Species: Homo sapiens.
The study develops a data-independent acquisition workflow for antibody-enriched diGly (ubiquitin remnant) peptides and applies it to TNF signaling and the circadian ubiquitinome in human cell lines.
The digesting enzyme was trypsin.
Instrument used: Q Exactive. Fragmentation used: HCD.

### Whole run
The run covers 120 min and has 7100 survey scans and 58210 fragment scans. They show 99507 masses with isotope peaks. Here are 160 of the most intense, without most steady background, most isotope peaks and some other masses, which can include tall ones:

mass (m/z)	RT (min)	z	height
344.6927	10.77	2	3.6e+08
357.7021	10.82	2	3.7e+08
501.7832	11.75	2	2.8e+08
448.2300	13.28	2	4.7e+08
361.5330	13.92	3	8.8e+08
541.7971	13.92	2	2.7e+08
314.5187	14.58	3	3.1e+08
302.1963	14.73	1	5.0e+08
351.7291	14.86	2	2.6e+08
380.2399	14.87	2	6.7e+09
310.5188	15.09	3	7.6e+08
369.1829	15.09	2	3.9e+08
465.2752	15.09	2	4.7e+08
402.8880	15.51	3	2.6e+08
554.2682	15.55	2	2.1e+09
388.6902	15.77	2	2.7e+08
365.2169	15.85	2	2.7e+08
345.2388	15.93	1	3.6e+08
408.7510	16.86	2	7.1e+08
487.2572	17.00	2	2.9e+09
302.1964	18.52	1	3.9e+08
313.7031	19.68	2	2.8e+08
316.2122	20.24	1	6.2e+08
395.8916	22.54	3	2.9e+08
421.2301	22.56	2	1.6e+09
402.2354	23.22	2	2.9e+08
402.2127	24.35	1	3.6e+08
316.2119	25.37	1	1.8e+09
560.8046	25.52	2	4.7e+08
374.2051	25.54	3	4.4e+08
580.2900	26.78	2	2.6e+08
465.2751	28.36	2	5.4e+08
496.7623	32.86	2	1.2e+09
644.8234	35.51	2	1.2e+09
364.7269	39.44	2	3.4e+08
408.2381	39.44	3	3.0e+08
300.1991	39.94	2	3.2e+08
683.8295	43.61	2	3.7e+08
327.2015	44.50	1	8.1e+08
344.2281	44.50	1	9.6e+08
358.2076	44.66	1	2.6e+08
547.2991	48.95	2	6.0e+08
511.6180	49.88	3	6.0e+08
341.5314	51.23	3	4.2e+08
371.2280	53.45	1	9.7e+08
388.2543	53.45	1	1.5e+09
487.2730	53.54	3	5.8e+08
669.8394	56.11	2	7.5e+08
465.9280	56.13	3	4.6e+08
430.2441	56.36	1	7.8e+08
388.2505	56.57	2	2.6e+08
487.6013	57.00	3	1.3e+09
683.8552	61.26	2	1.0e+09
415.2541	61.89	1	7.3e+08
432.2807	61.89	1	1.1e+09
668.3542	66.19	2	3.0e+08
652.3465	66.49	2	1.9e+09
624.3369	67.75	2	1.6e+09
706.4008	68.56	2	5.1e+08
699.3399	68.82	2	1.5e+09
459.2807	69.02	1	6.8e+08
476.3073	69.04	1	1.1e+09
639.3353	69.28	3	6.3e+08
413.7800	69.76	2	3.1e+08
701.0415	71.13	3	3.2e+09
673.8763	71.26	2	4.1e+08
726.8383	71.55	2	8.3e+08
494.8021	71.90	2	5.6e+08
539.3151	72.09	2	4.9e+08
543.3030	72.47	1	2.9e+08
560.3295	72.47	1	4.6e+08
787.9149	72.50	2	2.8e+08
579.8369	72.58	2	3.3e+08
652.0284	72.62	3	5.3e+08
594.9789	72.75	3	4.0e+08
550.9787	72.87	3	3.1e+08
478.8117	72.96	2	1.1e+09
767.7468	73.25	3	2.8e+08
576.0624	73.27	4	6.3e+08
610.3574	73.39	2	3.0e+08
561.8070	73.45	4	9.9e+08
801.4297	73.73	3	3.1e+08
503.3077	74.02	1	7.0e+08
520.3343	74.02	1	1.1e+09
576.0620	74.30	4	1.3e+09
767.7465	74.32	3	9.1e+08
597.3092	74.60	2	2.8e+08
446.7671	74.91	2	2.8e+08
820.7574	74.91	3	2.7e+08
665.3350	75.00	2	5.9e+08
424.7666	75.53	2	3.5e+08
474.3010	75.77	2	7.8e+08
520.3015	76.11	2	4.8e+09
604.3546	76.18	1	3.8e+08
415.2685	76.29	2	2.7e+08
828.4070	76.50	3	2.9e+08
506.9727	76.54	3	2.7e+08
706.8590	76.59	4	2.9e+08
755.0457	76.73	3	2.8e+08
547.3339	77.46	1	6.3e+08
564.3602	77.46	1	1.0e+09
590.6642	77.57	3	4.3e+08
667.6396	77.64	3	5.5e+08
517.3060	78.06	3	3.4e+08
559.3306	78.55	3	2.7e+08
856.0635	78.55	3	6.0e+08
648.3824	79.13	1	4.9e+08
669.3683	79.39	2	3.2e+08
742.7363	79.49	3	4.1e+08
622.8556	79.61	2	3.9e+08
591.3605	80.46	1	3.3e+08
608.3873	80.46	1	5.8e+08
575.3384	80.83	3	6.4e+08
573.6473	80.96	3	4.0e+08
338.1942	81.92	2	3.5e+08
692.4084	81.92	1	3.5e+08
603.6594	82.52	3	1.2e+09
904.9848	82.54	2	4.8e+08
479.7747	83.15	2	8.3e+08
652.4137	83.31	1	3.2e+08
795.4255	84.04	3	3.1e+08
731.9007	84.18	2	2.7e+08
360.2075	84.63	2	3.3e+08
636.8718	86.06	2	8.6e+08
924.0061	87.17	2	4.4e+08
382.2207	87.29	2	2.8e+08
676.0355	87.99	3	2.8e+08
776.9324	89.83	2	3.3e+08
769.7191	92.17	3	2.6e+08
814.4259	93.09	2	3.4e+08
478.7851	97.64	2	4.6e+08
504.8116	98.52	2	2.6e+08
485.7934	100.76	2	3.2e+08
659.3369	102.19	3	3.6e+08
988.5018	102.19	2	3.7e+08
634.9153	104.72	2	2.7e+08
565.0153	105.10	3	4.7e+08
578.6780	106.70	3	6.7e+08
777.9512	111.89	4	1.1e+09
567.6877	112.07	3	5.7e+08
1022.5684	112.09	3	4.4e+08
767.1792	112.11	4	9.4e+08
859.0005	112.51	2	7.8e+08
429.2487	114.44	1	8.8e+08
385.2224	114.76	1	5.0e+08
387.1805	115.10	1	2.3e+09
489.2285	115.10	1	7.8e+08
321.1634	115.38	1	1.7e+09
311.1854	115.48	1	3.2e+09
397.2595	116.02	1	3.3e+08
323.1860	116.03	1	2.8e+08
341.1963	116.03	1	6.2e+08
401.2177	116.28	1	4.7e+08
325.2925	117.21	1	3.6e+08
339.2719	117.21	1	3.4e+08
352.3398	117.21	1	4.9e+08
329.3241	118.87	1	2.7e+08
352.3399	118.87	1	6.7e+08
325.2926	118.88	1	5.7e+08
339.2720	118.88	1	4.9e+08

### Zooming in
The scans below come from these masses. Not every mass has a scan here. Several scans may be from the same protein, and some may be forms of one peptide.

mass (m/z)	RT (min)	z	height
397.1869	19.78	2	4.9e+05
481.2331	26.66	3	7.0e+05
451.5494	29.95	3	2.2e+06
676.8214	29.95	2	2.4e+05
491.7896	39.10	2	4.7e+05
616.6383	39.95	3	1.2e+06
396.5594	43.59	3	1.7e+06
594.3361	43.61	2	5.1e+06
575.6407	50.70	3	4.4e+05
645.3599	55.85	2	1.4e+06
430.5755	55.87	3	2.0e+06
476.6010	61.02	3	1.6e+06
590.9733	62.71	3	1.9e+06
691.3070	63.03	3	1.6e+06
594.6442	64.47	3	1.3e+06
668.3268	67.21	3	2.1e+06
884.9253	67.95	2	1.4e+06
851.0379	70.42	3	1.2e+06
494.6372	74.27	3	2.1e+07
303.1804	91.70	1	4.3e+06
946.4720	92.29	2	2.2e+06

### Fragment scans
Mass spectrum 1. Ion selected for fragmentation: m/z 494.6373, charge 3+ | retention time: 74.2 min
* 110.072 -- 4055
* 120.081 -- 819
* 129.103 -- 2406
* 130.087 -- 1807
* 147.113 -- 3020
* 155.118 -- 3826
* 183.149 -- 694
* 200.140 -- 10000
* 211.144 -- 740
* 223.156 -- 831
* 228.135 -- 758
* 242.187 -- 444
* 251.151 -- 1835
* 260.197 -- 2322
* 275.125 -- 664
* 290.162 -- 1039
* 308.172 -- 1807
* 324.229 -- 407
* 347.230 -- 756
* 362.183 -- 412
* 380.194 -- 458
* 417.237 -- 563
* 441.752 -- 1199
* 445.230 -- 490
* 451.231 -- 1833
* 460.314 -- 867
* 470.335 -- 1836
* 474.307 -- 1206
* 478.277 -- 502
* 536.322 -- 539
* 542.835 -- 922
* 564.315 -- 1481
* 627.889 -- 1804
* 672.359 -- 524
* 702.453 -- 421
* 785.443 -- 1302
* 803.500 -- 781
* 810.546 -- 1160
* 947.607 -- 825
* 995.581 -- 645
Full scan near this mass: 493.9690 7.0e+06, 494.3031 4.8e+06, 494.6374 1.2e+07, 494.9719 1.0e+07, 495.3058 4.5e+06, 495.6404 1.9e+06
Possible sequences:
1. [Carbamidomethyl]-GIGIHHGGLLPILK | leaning
Explained peaks: 110.072 is H immonium; 129.103 is y1-H2O; 130.087 is y1-NH3; 147.113 is y1; 183.149 is int LP-CO; 200.140 is a2; 211.144 is int LP; 223.156 is int IH-CO; 228.135 is b2; 242.187 is y2-H2O; 251.151 is int IH; 260.197 is y2; 275.125 is int HH; 308.172 is int GIH; 324.229 is int LLP; 445.230 is int GIHH; 470.335 is y4; 474.307 is y9 2+; 542.835 is y10 2+; 627.889 is y12 2+; 672.359 is b6; 810.546 is y8; 947.607 is y9

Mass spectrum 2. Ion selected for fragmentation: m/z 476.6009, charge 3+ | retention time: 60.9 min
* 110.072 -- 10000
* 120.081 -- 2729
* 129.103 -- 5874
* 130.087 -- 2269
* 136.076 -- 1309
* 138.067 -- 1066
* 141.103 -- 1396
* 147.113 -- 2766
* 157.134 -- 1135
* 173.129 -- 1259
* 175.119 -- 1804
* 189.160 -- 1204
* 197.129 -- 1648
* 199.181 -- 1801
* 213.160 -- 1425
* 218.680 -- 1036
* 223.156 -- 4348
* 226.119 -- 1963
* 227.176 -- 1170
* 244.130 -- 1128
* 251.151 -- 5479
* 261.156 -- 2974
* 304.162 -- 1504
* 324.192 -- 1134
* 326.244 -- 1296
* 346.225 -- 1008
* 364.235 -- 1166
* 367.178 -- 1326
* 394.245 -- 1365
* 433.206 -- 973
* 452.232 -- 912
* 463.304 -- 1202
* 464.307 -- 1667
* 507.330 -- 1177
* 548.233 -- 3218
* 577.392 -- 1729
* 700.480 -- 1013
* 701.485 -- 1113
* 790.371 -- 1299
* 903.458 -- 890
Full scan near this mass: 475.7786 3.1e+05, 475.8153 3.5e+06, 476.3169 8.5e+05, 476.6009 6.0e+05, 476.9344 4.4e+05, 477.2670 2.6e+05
Possible sequences:
1. QLVALLK[GG]DEER | confident
Explained peaks: 175.119 is y1; 304.162 is y2; 324.192 is b3-NH3; 394.245 is b4-H2O; 433.206 is y3; 452.232 is y6 2+; 507.330 is b5-H2O; 548.233 is y4; 790.371 is y5; 903.458 is y6

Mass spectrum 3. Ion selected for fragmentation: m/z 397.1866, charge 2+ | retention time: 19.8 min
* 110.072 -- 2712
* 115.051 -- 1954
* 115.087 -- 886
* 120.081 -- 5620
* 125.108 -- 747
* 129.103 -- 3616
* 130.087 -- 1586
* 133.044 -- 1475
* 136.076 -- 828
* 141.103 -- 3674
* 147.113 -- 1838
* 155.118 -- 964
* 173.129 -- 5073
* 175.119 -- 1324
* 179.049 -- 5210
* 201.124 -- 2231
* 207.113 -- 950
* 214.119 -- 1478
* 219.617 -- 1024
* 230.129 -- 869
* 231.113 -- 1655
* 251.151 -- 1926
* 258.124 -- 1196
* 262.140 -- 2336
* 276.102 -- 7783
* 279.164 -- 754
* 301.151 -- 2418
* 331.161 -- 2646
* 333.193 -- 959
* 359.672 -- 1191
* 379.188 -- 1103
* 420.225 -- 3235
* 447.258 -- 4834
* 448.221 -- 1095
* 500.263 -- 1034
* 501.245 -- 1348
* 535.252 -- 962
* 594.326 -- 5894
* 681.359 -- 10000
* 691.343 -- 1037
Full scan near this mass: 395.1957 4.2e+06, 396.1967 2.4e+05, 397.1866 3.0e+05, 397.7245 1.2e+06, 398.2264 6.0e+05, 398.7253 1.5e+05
Possible sequences: no confident match

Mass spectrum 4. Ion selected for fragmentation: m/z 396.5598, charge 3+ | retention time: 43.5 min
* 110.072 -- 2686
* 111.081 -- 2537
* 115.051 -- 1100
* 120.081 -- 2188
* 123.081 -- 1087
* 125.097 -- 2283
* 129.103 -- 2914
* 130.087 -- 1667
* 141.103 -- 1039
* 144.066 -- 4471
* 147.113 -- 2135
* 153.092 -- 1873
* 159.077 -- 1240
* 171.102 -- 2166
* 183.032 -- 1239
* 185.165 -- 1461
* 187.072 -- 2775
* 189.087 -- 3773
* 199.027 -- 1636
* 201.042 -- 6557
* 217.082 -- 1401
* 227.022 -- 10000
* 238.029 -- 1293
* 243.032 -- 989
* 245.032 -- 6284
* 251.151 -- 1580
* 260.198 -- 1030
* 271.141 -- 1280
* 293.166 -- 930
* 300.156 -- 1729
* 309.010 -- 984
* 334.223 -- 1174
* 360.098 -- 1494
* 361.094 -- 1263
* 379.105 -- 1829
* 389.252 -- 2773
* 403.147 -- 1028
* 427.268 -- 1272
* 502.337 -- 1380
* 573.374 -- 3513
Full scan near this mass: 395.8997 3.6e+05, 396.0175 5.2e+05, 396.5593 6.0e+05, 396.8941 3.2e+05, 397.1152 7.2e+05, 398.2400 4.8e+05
Possible sequences:
1. DTGELVALK[GG]K | confident
Explained peaks: 129.103 is y1-H2O; 130.087 is y1-NH3; 147.113 is y1; 189.087 is a2; 217.082 is b2; 389.252 is y2; 403.147 is b4; 502.337 is y3; 573.374 is y4

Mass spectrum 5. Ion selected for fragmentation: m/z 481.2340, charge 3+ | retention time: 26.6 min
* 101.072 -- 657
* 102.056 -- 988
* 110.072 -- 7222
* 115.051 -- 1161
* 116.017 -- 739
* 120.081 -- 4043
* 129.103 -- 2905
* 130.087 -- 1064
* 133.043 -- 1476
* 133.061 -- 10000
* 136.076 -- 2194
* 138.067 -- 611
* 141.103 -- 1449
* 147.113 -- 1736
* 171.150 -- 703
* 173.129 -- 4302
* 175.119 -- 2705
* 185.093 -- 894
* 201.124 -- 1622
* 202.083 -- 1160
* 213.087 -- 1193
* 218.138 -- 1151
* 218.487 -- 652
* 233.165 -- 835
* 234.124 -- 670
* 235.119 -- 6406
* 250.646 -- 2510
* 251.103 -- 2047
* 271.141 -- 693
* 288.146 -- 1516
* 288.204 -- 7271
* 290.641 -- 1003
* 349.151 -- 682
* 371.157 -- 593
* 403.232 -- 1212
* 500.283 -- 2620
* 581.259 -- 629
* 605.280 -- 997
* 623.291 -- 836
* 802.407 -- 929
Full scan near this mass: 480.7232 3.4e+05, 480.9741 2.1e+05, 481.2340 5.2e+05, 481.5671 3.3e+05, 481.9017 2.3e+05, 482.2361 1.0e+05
Possible sequences: no peptide assigned

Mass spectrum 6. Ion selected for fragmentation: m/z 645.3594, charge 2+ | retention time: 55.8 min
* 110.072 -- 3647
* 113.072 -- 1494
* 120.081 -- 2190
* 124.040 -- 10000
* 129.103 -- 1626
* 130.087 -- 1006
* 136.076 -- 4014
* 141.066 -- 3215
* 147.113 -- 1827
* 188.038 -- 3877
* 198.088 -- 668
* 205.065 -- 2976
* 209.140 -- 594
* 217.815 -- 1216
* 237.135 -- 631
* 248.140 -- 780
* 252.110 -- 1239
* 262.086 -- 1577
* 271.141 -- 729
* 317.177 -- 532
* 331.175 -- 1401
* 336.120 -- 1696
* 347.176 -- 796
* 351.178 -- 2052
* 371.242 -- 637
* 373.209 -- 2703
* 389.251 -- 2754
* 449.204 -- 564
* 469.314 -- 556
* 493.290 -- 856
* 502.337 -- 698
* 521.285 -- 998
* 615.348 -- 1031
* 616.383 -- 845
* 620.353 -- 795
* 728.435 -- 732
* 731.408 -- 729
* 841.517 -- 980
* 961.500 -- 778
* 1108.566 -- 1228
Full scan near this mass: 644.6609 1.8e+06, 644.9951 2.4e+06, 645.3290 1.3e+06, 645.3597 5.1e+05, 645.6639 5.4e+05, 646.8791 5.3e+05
Possible sequences:
1. GDYLLLK[GG]PEK | confident
Explained peaks: 129.103 is y1-H2O; 130.087 is y1-NH3; 136.076 is Y immonium; 147.113 is y1; 336.120 is b3; 373.209 is y3; 449.204 is b4; 469.314 is int LLK[GG]; 615.348 is y4; 728.435 is y5; 841.517 is y6

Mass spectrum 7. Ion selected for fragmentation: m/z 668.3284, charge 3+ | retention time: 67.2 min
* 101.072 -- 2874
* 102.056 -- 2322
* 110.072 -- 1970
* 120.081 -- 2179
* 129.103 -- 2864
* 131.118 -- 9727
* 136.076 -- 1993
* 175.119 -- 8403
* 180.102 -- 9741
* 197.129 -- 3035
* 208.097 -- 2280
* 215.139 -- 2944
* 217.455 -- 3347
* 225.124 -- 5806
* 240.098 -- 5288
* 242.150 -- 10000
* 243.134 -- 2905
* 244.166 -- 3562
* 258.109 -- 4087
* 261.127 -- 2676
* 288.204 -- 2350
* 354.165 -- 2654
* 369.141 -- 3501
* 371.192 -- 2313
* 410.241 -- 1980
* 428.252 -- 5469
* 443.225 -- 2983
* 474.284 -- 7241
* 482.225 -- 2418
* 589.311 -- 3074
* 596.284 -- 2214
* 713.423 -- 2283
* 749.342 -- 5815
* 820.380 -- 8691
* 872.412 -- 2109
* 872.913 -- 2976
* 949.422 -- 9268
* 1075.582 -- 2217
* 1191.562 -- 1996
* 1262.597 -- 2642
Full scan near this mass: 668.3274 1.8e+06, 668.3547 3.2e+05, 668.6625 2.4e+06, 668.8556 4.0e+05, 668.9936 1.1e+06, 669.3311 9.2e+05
Possible sequences:
1. IQQEIEAK[GG]EAC[Carbamidomethyl]DWLR | confident
Explained peaks: 101.072 is Q immonium; 102.056 is E immonium; 175.119 is y1; 215.139 is int EI-CO; 225.124 is b2-NH3; 240.098 is int QE-H2O; 242.150 is b2; 243.134 is int EI; 258.109 is int QE; 288.204 is y2; 371.192 is int QEI; 443.225 is int EAK[GG]; 474.284 is y3; 482.225 is b4-NH3; 589.311 is y4; 596.284 is y8 2+; 749.342 is y5; 820.380 is y6; 872.412 is y13-H2O 2+; 872.913 is y13-H2O 2+ isotope; 949.422 is y7; 1191.562 is y8; 1262.597 is y9

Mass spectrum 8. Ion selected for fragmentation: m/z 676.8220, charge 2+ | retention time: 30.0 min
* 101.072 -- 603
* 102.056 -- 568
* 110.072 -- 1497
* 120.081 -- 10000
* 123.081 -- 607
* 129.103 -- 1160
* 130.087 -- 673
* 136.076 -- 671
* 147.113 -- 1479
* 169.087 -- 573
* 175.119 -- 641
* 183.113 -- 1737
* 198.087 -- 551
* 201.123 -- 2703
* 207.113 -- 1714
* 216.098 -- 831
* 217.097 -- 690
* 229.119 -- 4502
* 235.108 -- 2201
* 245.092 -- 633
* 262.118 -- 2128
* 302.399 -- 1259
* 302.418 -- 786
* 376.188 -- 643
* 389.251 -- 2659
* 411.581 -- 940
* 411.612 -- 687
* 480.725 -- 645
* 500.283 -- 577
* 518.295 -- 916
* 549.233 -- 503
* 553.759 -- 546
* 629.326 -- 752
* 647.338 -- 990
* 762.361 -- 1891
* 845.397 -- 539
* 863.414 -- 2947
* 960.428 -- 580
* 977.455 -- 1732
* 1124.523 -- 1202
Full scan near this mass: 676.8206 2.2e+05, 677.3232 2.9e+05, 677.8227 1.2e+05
Possible sequences:
1. LDFNTDEEK[GG]K | confident
Explained peaks: 102.056 is E immonium; 120.081 is F immonium; 129.103 is y1-H2O; 130.087 is y1-NH3; 147.113 is y1; 198.087 is int NT-H2O; 201.123 is a2; 216.098 is int NT; 229.119 is b2; 262.118 is int FN; 376.188 is b3; 389.251 is y2; 500.283 is y3-H2O; 518.295 is y3; 553.759 is y8-H2O 2+; 629.326 is y4-H2O; 647.338 is y4; 762.361 is y5; 845.397 is y6-H2O; 863.414 is y6; 960.428 is y7-NH3; 977.455 is y7; 1124.523 is y8

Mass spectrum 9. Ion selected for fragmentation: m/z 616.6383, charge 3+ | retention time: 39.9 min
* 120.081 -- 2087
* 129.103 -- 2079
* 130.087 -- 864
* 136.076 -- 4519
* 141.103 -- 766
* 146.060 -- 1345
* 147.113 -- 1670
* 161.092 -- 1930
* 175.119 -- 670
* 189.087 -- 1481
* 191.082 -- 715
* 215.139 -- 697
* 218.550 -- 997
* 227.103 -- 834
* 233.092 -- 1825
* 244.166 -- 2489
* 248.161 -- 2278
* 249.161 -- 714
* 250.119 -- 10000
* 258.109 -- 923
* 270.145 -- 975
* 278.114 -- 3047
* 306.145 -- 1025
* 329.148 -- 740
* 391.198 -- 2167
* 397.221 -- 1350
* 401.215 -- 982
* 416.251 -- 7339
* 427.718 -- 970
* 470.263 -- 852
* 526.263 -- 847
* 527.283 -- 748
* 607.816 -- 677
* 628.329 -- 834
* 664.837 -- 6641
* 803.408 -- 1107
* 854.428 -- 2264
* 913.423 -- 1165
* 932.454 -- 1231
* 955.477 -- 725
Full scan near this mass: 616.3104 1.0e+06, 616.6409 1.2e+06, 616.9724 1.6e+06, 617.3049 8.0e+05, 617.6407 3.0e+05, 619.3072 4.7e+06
Possible sequences:
1. NYLEPGK[GG]EC[Carbamidomethyl]VQPATK | confident
Explained peaks: 129.103 is y1-H2O; 130.087 is y1-NH3; 136.076 is Y immonium; 147.113 is y1; 227.103 is int EP; 248.161 is y2; 250.119 is a2; 270.145 is int PAT; 278.114 is b2; 391.198 is b3; 397.221 is int PGK[GG]; 416.251 is y4; 526.263 is int EPGK[GG]; 527.283 is y5-NH3; 664.837 is y11 2+; 803.408 is y7; 932.454 is y8

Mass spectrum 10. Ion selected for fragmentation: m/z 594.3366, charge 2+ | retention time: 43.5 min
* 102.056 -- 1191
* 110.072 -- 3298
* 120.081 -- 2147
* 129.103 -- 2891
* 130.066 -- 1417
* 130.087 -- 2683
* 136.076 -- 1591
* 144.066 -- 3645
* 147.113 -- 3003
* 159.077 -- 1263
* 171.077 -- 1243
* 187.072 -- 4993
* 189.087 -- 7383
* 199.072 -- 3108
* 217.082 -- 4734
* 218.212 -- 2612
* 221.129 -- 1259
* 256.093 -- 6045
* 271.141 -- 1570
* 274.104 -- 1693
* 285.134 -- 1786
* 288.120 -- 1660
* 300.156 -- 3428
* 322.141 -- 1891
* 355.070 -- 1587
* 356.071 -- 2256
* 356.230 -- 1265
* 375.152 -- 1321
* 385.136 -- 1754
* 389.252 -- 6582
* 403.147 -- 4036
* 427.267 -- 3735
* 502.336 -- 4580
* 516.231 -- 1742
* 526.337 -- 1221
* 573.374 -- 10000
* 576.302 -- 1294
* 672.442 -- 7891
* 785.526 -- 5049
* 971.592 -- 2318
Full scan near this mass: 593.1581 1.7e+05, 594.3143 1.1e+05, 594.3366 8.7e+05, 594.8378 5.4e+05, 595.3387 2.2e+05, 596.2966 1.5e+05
Same neutral mass as scan 4, at another charge and at about the same time. Shared peaks include that scan's b2, b4, y1, y2, y3 and y4.
Possible sequences:
1. DTGELVALK[GG]K | confident
Explained peaks: 102.056 is E immonium; 129.103 is y1-H2O; 130.087 is y1-NH3; 147.113 is y1; 159.077 is int TG; 187.072 is int GE; 189.087 is a2; 199.072 is b2-H2O; 217.082 is b2; 256.093 is b3-H2O; 274.104 is b3; 288.120 is int TGE; 300.156 is int GEL; 356.230 is int LK[GG]; 375.152 is a4; 385.136 is b4-H2O; 389.252 is y2; 403.147 is b4; 427.267 is int ALK[GG]; 502.336 is y3; 516.231 is b5; 526.337 is int VALK[GG]; 573.374 is y4; 672.442 is y5; 785.526 is y6; 971.592 is y8

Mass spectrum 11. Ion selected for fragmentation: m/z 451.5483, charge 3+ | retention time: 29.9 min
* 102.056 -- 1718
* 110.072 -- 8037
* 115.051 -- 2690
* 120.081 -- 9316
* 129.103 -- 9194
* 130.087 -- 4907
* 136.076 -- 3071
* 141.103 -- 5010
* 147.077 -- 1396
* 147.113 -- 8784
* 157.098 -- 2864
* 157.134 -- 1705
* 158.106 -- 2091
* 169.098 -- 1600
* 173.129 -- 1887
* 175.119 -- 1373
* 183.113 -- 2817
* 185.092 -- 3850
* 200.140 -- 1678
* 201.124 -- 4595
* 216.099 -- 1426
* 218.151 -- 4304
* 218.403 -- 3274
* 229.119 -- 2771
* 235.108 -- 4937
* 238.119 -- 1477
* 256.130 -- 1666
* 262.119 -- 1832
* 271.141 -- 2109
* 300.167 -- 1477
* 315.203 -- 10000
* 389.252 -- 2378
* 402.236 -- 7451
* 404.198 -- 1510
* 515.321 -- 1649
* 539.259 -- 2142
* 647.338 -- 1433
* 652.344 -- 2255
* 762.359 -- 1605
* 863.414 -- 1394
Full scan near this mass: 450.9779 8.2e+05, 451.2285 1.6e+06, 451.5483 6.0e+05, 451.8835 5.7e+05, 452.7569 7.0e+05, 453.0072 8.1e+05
The same neutral mass as scan 8, at another charge and at about the same time. The peaks in common include scan 8's b2, y1, y2, y4, y5 and y6.
Possible sequences:
1. LDFNTDEEK[GG]K | confident
Explained peaks: 102.056 is E immonium; 120.081 is F immonium; 129.103 is y1-H2O; 130.087 is y1-NH3; 147.113 is y1; 201.124 is a2; 229.119 is b2; 389.252 is y2; 647.338 is y4; 762.359 is y5; 863.414 is y6

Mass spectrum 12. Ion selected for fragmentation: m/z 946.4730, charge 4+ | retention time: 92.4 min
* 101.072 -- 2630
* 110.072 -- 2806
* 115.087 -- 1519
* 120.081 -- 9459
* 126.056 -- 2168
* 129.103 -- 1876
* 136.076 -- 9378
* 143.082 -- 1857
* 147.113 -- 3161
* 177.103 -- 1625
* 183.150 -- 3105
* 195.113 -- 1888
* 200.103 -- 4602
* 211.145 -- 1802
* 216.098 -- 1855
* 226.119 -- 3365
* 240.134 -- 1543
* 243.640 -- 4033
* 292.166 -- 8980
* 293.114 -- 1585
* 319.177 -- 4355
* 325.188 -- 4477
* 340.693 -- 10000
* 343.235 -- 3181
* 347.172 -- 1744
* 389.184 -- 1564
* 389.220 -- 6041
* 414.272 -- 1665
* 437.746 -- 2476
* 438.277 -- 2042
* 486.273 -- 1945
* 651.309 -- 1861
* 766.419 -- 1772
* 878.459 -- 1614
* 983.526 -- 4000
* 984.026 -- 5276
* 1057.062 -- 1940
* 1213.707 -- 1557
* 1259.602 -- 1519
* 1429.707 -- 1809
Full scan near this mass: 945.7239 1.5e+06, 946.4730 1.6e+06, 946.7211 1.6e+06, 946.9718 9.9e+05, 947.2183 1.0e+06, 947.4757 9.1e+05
Possible sequences:
1. AAGFPQYAQLYEDSQFPINIVAVK[GG]NDHDFLEK via the M+1 peak | fairly confident
Explained peaks: 101.072 is Q immonium; 110.072 is H immonium; 115.087 is a2; 120.081 is F immonium; 129.103 is y1-H2O; 136.076 is Y immonium; 143.082 is b2; 147.113 is y1; 200.103 is b3; 319.177 is a4; 325.188 is int PIN; 347.172 is b4; 389.184 is int PQY; 486.273 is int QFPI; 878.459 is y14 2+; 983.526 is y16 2+; 984.026 is y16 2+ isotope; 1057.062 is y17 2+; 1259.602 is y9; 1429.707 is y11

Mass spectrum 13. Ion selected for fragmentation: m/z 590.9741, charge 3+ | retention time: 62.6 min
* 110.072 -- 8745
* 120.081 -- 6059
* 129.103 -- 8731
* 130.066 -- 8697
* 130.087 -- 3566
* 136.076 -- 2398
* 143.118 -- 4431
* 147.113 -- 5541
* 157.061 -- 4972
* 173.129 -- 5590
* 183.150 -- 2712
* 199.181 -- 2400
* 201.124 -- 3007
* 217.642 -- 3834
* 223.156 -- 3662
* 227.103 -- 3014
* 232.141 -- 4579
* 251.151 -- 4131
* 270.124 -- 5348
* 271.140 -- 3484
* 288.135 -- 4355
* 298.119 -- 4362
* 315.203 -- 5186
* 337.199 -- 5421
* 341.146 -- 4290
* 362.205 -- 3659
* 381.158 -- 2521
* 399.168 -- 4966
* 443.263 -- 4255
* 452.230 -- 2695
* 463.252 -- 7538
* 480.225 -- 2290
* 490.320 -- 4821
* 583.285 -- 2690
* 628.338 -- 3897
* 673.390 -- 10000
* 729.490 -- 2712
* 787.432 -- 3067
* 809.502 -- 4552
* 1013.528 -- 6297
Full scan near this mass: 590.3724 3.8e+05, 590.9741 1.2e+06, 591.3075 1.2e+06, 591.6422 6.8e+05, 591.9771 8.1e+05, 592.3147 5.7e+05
Possible sequences:
1. EWTVK[GG]PENPLTSQK | confident
Explained peaks: 129.103 is y1-H2O; 130.087 is y1-NH3; 147.113 is y1; 288.135 is a2; 298.119 is b2-H2O; 337.199 is y6 2+; 341.146 is int PEN; 362.205 is y3; 399.168 is b3-H2O; 443.263 is int TVK[GG]; 463.252 is y4; 583.285 is int K[GG]PEN; 628.338 is y10 2+; 673.390 is y6; 787.432 is y7; 1013.528 is y9

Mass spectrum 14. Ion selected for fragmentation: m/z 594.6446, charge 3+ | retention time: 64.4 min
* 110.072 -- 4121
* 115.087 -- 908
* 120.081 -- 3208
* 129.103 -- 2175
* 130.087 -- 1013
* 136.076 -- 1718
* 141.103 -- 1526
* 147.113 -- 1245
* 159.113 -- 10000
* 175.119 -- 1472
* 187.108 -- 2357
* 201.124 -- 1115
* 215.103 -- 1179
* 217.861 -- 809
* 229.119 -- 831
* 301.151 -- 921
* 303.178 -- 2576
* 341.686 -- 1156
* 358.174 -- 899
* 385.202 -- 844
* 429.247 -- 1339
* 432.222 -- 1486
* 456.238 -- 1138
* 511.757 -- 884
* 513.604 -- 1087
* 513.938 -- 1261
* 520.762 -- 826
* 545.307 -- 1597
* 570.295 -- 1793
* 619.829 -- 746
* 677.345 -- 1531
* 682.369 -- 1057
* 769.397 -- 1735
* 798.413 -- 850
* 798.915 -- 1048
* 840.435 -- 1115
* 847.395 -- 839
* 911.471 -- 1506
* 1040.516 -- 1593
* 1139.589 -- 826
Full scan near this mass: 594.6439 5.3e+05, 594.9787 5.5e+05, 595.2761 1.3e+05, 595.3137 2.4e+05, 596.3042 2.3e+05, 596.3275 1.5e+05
Possible sequences:
1. SVK[GG]DVVEAASHIEQR | confident
Explained peaks: 110.072 is H immonium; 159.113 is a2; 175.119 is y1; 187.108 is b2; 201.124 is int VE-CO; 215.103 is int DV; 229.119 is int VE; 303.178 is y2; 341.686 is y5 2+; 358.174 is int K[GG]D; 385.202 is y6 2+; 429.247 is b3; 432.222 is y3; 456.238 is y8 2+; 511.757 is y9-H2O 2+; 520.762 is y9 2+; 545.307 is y4; 570.295 is y10 2+; 619.829 is y11 2+; 677.345 is y12 2+; 682.369 is y5; 769.397 is y6; 798.413 is y13 2+; 798.915 is y13 2+ isotope; 840.435 is y7; 911.471 is y8; 1040.516 is y9; 1139.589 is y10

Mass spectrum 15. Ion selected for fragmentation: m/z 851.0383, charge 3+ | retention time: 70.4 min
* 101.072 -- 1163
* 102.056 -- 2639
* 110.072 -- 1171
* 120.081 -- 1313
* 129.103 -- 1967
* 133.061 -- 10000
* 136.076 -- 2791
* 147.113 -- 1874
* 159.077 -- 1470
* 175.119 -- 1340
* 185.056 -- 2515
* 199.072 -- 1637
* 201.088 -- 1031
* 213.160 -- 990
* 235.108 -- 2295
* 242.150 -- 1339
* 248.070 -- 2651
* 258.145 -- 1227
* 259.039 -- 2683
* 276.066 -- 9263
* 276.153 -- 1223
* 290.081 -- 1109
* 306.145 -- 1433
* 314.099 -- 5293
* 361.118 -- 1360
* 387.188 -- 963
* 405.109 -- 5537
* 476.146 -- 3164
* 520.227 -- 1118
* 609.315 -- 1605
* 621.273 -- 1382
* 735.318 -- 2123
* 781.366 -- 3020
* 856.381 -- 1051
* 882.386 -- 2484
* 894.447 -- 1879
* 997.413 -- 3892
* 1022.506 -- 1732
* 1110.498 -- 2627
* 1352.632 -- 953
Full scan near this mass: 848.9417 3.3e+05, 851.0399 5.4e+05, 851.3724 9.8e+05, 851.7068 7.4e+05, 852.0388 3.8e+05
Possible sequences:
1. DC[Carbamidomethyl]EAYALQM[Oxidation]TK[GG]LDFNTDEEK | confident
Explained peaks: 101.072 is Q immonium; 102.056 is E immonium; 120.081 is F immonium; 129.103 is y1-H2O; 136.076 is Y immonium; 147.113 is y1; 201.088 is int EA; 235.108 is int AY; 242.150 is int LQ; 248.070 is a2; 258.145 is y2-H2O; 276.066 is b2; 276.153 is y2; 290.081 is int C[Carbamidomethyl]E; 306.145 is int AYA; 361.118 is int C[Carbamidomethyl]EA; 387.188 is y3-H2O; 405.109 is b3; 476.146 is b4; 520.227 is y4; 621.273 is y5; 735.318 is y6; 856.381 is y13-NH3 2+; 882.386 is y7; 997.413 is y8; 1110.498 is y9; 1352.632 is y10

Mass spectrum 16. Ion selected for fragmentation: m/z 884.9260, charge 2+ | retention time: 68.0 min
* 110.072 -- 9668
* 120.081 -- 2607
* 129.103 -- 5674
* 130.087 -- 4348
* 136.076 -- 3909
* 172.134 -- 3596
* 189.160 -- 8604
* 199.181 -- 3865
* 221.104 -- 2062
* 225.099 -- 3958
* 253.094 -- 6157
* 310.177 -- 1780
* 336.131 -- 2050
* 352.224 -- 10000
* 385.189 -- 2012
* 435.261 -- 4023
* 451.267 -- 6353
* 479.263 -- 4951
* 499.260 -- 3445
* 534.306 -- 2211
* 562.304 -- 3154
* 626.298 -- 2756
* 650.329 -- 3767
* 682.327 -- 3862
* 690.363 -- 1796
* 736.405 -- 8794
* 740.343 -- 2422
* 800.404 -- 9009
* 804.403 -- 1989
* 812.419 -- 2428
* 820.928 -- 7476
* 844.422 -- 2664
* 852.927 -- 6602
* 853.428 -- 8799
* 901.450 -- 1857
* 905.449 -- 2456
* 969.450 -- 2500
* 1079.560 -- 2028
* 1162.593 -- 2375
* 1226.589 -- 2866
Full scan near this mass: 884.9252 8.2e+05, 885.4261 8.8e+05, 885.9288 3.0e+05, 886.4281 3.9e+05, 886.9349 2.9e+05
Possible sequences: no peptide assigned

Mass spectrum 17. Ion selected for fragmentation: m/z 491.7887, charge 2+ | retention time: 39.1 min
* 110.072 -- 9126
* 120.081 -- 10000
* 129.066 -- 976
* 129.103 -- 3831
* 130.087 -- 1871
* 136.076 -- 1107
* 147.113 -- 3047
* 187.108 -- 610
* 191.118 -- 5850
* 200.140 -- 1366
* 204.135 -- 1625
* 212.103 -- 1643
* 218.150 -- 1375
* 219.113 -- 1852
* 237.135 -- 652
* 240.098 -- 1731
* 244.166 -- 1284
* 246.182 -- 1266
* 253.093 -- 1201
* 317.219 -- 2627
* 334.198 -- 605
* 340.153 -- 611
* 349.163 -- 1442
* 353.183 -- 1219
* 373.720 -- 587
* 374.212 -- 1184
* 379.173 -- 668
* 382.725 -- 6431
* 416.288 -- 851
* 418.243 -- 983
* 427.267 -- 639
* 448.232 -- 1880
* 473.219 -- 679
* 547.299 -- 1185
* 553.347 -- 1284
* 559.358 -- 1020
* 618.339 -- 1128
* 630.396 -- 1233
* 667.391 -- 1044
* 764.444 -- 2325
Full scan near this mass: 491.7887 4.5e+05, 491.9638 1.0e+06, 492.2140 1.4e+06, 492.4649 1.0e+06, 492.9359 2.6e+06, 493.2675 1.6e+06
Possible sequences:
1. [Gln->pyro-Glu]-QQLAK[GG]LGK | confident
Explained peaks: 129.103 is y1-H2O; 130.087 is y1-NH3; 147.113 is y1; 187.108 is y2-NH3; 204.135 is y2; 212.103 is a2; 240.098 is b2; 317.219 is y3; 353.183 is b3; 427.267 is int LAK[GG]; 559.358 is y4; 630.396 is y5

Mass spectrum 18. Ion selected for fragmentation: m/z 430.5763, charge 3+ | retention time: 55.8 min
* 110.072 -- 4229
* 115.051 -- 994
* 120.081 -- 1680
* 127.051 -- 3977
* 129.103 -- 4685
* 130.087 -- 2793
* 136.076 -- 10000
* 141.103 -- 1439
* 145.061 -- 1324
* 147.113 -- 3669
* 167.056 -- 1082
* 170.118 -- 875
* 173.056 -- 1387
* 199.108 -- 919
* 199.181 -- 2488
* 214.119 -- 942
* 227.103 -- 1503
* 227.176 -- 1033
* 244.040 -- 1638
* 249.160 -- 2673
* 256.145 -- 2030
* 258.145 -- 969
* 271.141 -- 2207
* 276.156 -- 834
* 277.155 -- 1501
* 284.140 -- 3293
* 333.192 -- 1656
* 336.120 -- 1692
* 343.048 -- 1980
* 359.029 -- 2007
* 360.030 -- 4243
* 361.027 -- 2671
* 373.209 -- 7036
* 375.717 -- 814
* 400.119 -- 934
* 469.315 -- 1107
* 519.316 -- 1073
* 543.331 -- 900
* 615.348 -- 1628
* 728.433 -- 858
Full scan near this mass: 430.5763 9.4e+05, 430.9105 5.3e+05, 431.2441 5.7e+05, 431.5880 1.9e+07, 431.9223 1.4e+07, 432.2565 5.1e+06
The same neutral mass as scan 6, in a different charge state and at about the same time. Recurring here: that scan's b3, y1, y3, y4 and y5.
Possible sequences:
1. GDYLLLK[GG]PEK | confident
Explained peaks: 129.103 is y1-H2O; 130.087 is y1-NH3; 136.076 is Y immonium; 145.061 is a2; 147.113 is y1; 173.056 is b2; 258.145 is y2-H2O; 276.156 is y2; 336.120 is b3; 373.209 is y3; 469.315 is int LLK[GG]; 615.348 is y4; 728.433 is y5

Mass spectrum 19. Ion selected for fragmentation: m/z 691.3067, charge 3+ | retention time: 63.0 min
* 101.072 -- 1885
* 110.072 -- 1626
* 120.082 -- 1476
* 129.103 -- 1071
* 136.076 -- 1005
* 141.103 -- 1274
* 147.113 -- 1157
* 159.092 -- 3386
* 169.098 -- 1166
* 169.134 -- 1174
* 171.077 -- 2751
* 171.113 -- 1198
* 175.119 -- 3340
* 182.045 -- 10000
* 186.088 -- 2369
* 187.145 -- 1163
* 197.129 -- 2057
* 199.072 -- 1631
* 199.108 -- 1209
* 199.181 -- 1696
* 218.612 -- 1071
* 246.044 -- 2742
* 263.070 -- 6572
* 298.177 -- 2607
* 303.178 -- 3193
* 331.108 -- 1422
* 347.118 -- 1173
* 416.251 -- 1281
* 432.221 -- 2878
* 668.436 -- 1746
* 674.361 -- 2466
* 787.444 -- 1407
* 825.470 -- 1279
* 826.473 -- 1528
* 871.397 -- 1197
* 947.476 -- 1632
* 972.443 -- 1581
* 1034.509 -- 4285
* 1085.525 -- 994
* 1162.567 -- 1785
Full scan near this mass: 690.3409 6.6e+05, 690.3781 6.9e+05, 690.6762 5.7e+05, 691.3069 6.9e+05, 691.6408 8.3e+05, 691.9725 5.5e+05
Possible sequences:
1. DM[Oxidation]WC[Carbamidomethyl]STLQSC[Carbamidomethyl]LK[GG]EQR | confident
Explained peaks: 101.072 is Q immonium; 159.092 is W immonium; 175.119 is y1; 199.072 is b2-CH4SO; 263.070 is b2; 303.178 is y2; 432.221 is y3; 674.361 is y4; 787.444 is y5; 947.476 is y6; 1034.509 is y7; 1162.567 is y8

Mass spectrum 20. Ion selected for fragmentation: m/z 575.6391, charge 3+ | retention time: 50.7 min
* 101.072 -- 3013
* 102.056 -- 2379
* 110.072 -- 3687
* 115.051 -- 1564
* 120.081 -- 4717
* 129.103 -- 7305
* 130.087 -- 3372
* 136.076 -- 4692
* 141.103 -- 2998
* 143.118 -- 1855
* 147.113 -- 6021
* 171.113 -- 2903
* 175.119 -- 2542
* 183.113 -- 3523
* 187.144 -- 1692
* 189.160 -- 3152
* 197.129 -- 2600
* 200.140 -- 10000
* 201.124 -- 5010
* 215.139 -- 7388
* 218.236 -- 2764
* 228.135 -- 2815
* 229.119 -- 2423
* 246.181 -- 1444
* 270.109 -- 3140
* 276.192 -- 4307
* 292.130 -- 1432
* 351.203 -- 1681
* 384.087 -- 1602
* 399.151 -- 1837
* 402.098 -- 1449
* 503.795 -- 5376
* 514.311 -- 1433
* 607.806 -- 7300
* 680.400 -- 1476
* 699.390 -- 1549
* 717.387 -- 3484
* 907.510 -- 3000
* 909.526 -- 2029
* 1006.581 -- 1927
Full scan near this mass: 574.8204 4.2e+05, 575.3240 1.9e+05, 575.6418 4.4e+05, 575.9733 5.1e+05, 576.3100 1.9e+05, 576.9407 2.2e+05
Possible sequences:
1. VEGSFAQPPLNAPK[GG]R | leaning
Explained peaks: 101.072 is Q immonium; 102.056 is E immonium; 120.081 is F immonium; 175.119 is y1; 201.124 is a2; 229.119 is b2; 292.130 is int GSF; 503.795 is y8 2+; 514.311 is y3; 699.390 is y5; 909.526 is y7; 1006.581 is y8

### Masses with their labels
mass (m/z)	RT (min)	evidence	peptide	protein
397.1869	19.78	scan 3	unknown	-
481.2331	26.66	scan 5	unknown	-
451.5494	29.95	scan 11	LDFNTDEEK[GG]K	MTREX
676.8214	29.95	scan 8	LDFNTDEEK[GG]K	MTREX
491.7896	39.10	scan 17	[Gln->pyro-Glu]-QQLAK[GG]LGK	MTREX
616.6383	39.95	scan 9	NYLEPGK[GG]EC[Carbamidomethyl]VQPATK	ATP2A2
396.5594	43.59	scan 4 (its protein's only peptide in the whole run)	DTGELVALK[GG]K	CDK12 (rests on one peptide)
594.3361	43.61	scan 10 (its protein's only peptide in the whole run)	DTGELVALK[GG]K	CDK12 (rests on one peptide)
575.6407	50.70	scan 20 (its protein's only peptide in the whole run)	VEGSFAQPPLNAPK[GG]R (uncertain)	RGS12, if the peptide is right (rests on one peptide)
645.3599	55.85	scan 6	GDYLLLK[GG]PEK	L2HGDH
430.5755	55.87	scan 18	GDYLLLK[GG]PEK	L2HGDH
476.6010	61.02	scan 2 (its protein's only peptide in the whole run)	QLVALLK[GG]DEER	EPN2 (rests on one peptide)
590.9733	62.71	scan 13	EWTVK[GG]PENPLTSQK	ARAP3
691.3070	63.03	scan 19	DM[Oxidation]WC[Carbamidomethyl]STLQSC[Carbamidomethyl]LK[GG]EQR	ARAP3
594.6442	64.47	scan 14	SVK[GG]DVVEAASHIEQR	ITGA11
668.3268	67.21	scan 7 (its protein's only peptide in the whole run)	IQQEIEAK[GG]EAC[Carbamidomethyl]DWLR	STARD13 (rests on one peptide)
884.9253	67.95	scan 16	unknown	-
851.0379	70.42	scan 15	DC[Carbamidomethyl]EAYALQM[Oxidation]TK[GG]LDFNTDEEK	MTREX
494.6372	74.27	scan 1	[Carbamidomethyl]-GIGIHHGGLLPILK (uncertain)	MTREX, if the peptide is right
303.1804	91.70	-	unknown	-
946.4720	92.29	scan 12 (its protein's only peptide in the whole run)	AAGFPQYAQLYEDSQFPINIVAVK[GG]NDHDFLEK via the M+1 peak	STARD13 (rests on one peptide)

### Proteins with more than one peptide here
- Scans 7 and 12: 2 peptides of StAR-related lipid transfer protein 13 (STARD13, Q9Y3M8). These scans cover residues 54-100 of its 1113 residues.
- Scans 8, 11, 15 and 17: 3 peptides of Exosome RNA helicase MTR4 (MTREX, P42285). These scans cover residues 398-418 and 631-638 of its 1042 residues. Scan 1 may belong here too.
- Scans 13 and 19: 2 peptides of Arf-GAP with Rho-GAP domain, ANK repeat and PH domain-containing protein 3 (ARAP3, Q8WWN8). These scans cover residues 368-382 and 1430-1443 of its 1544 residues.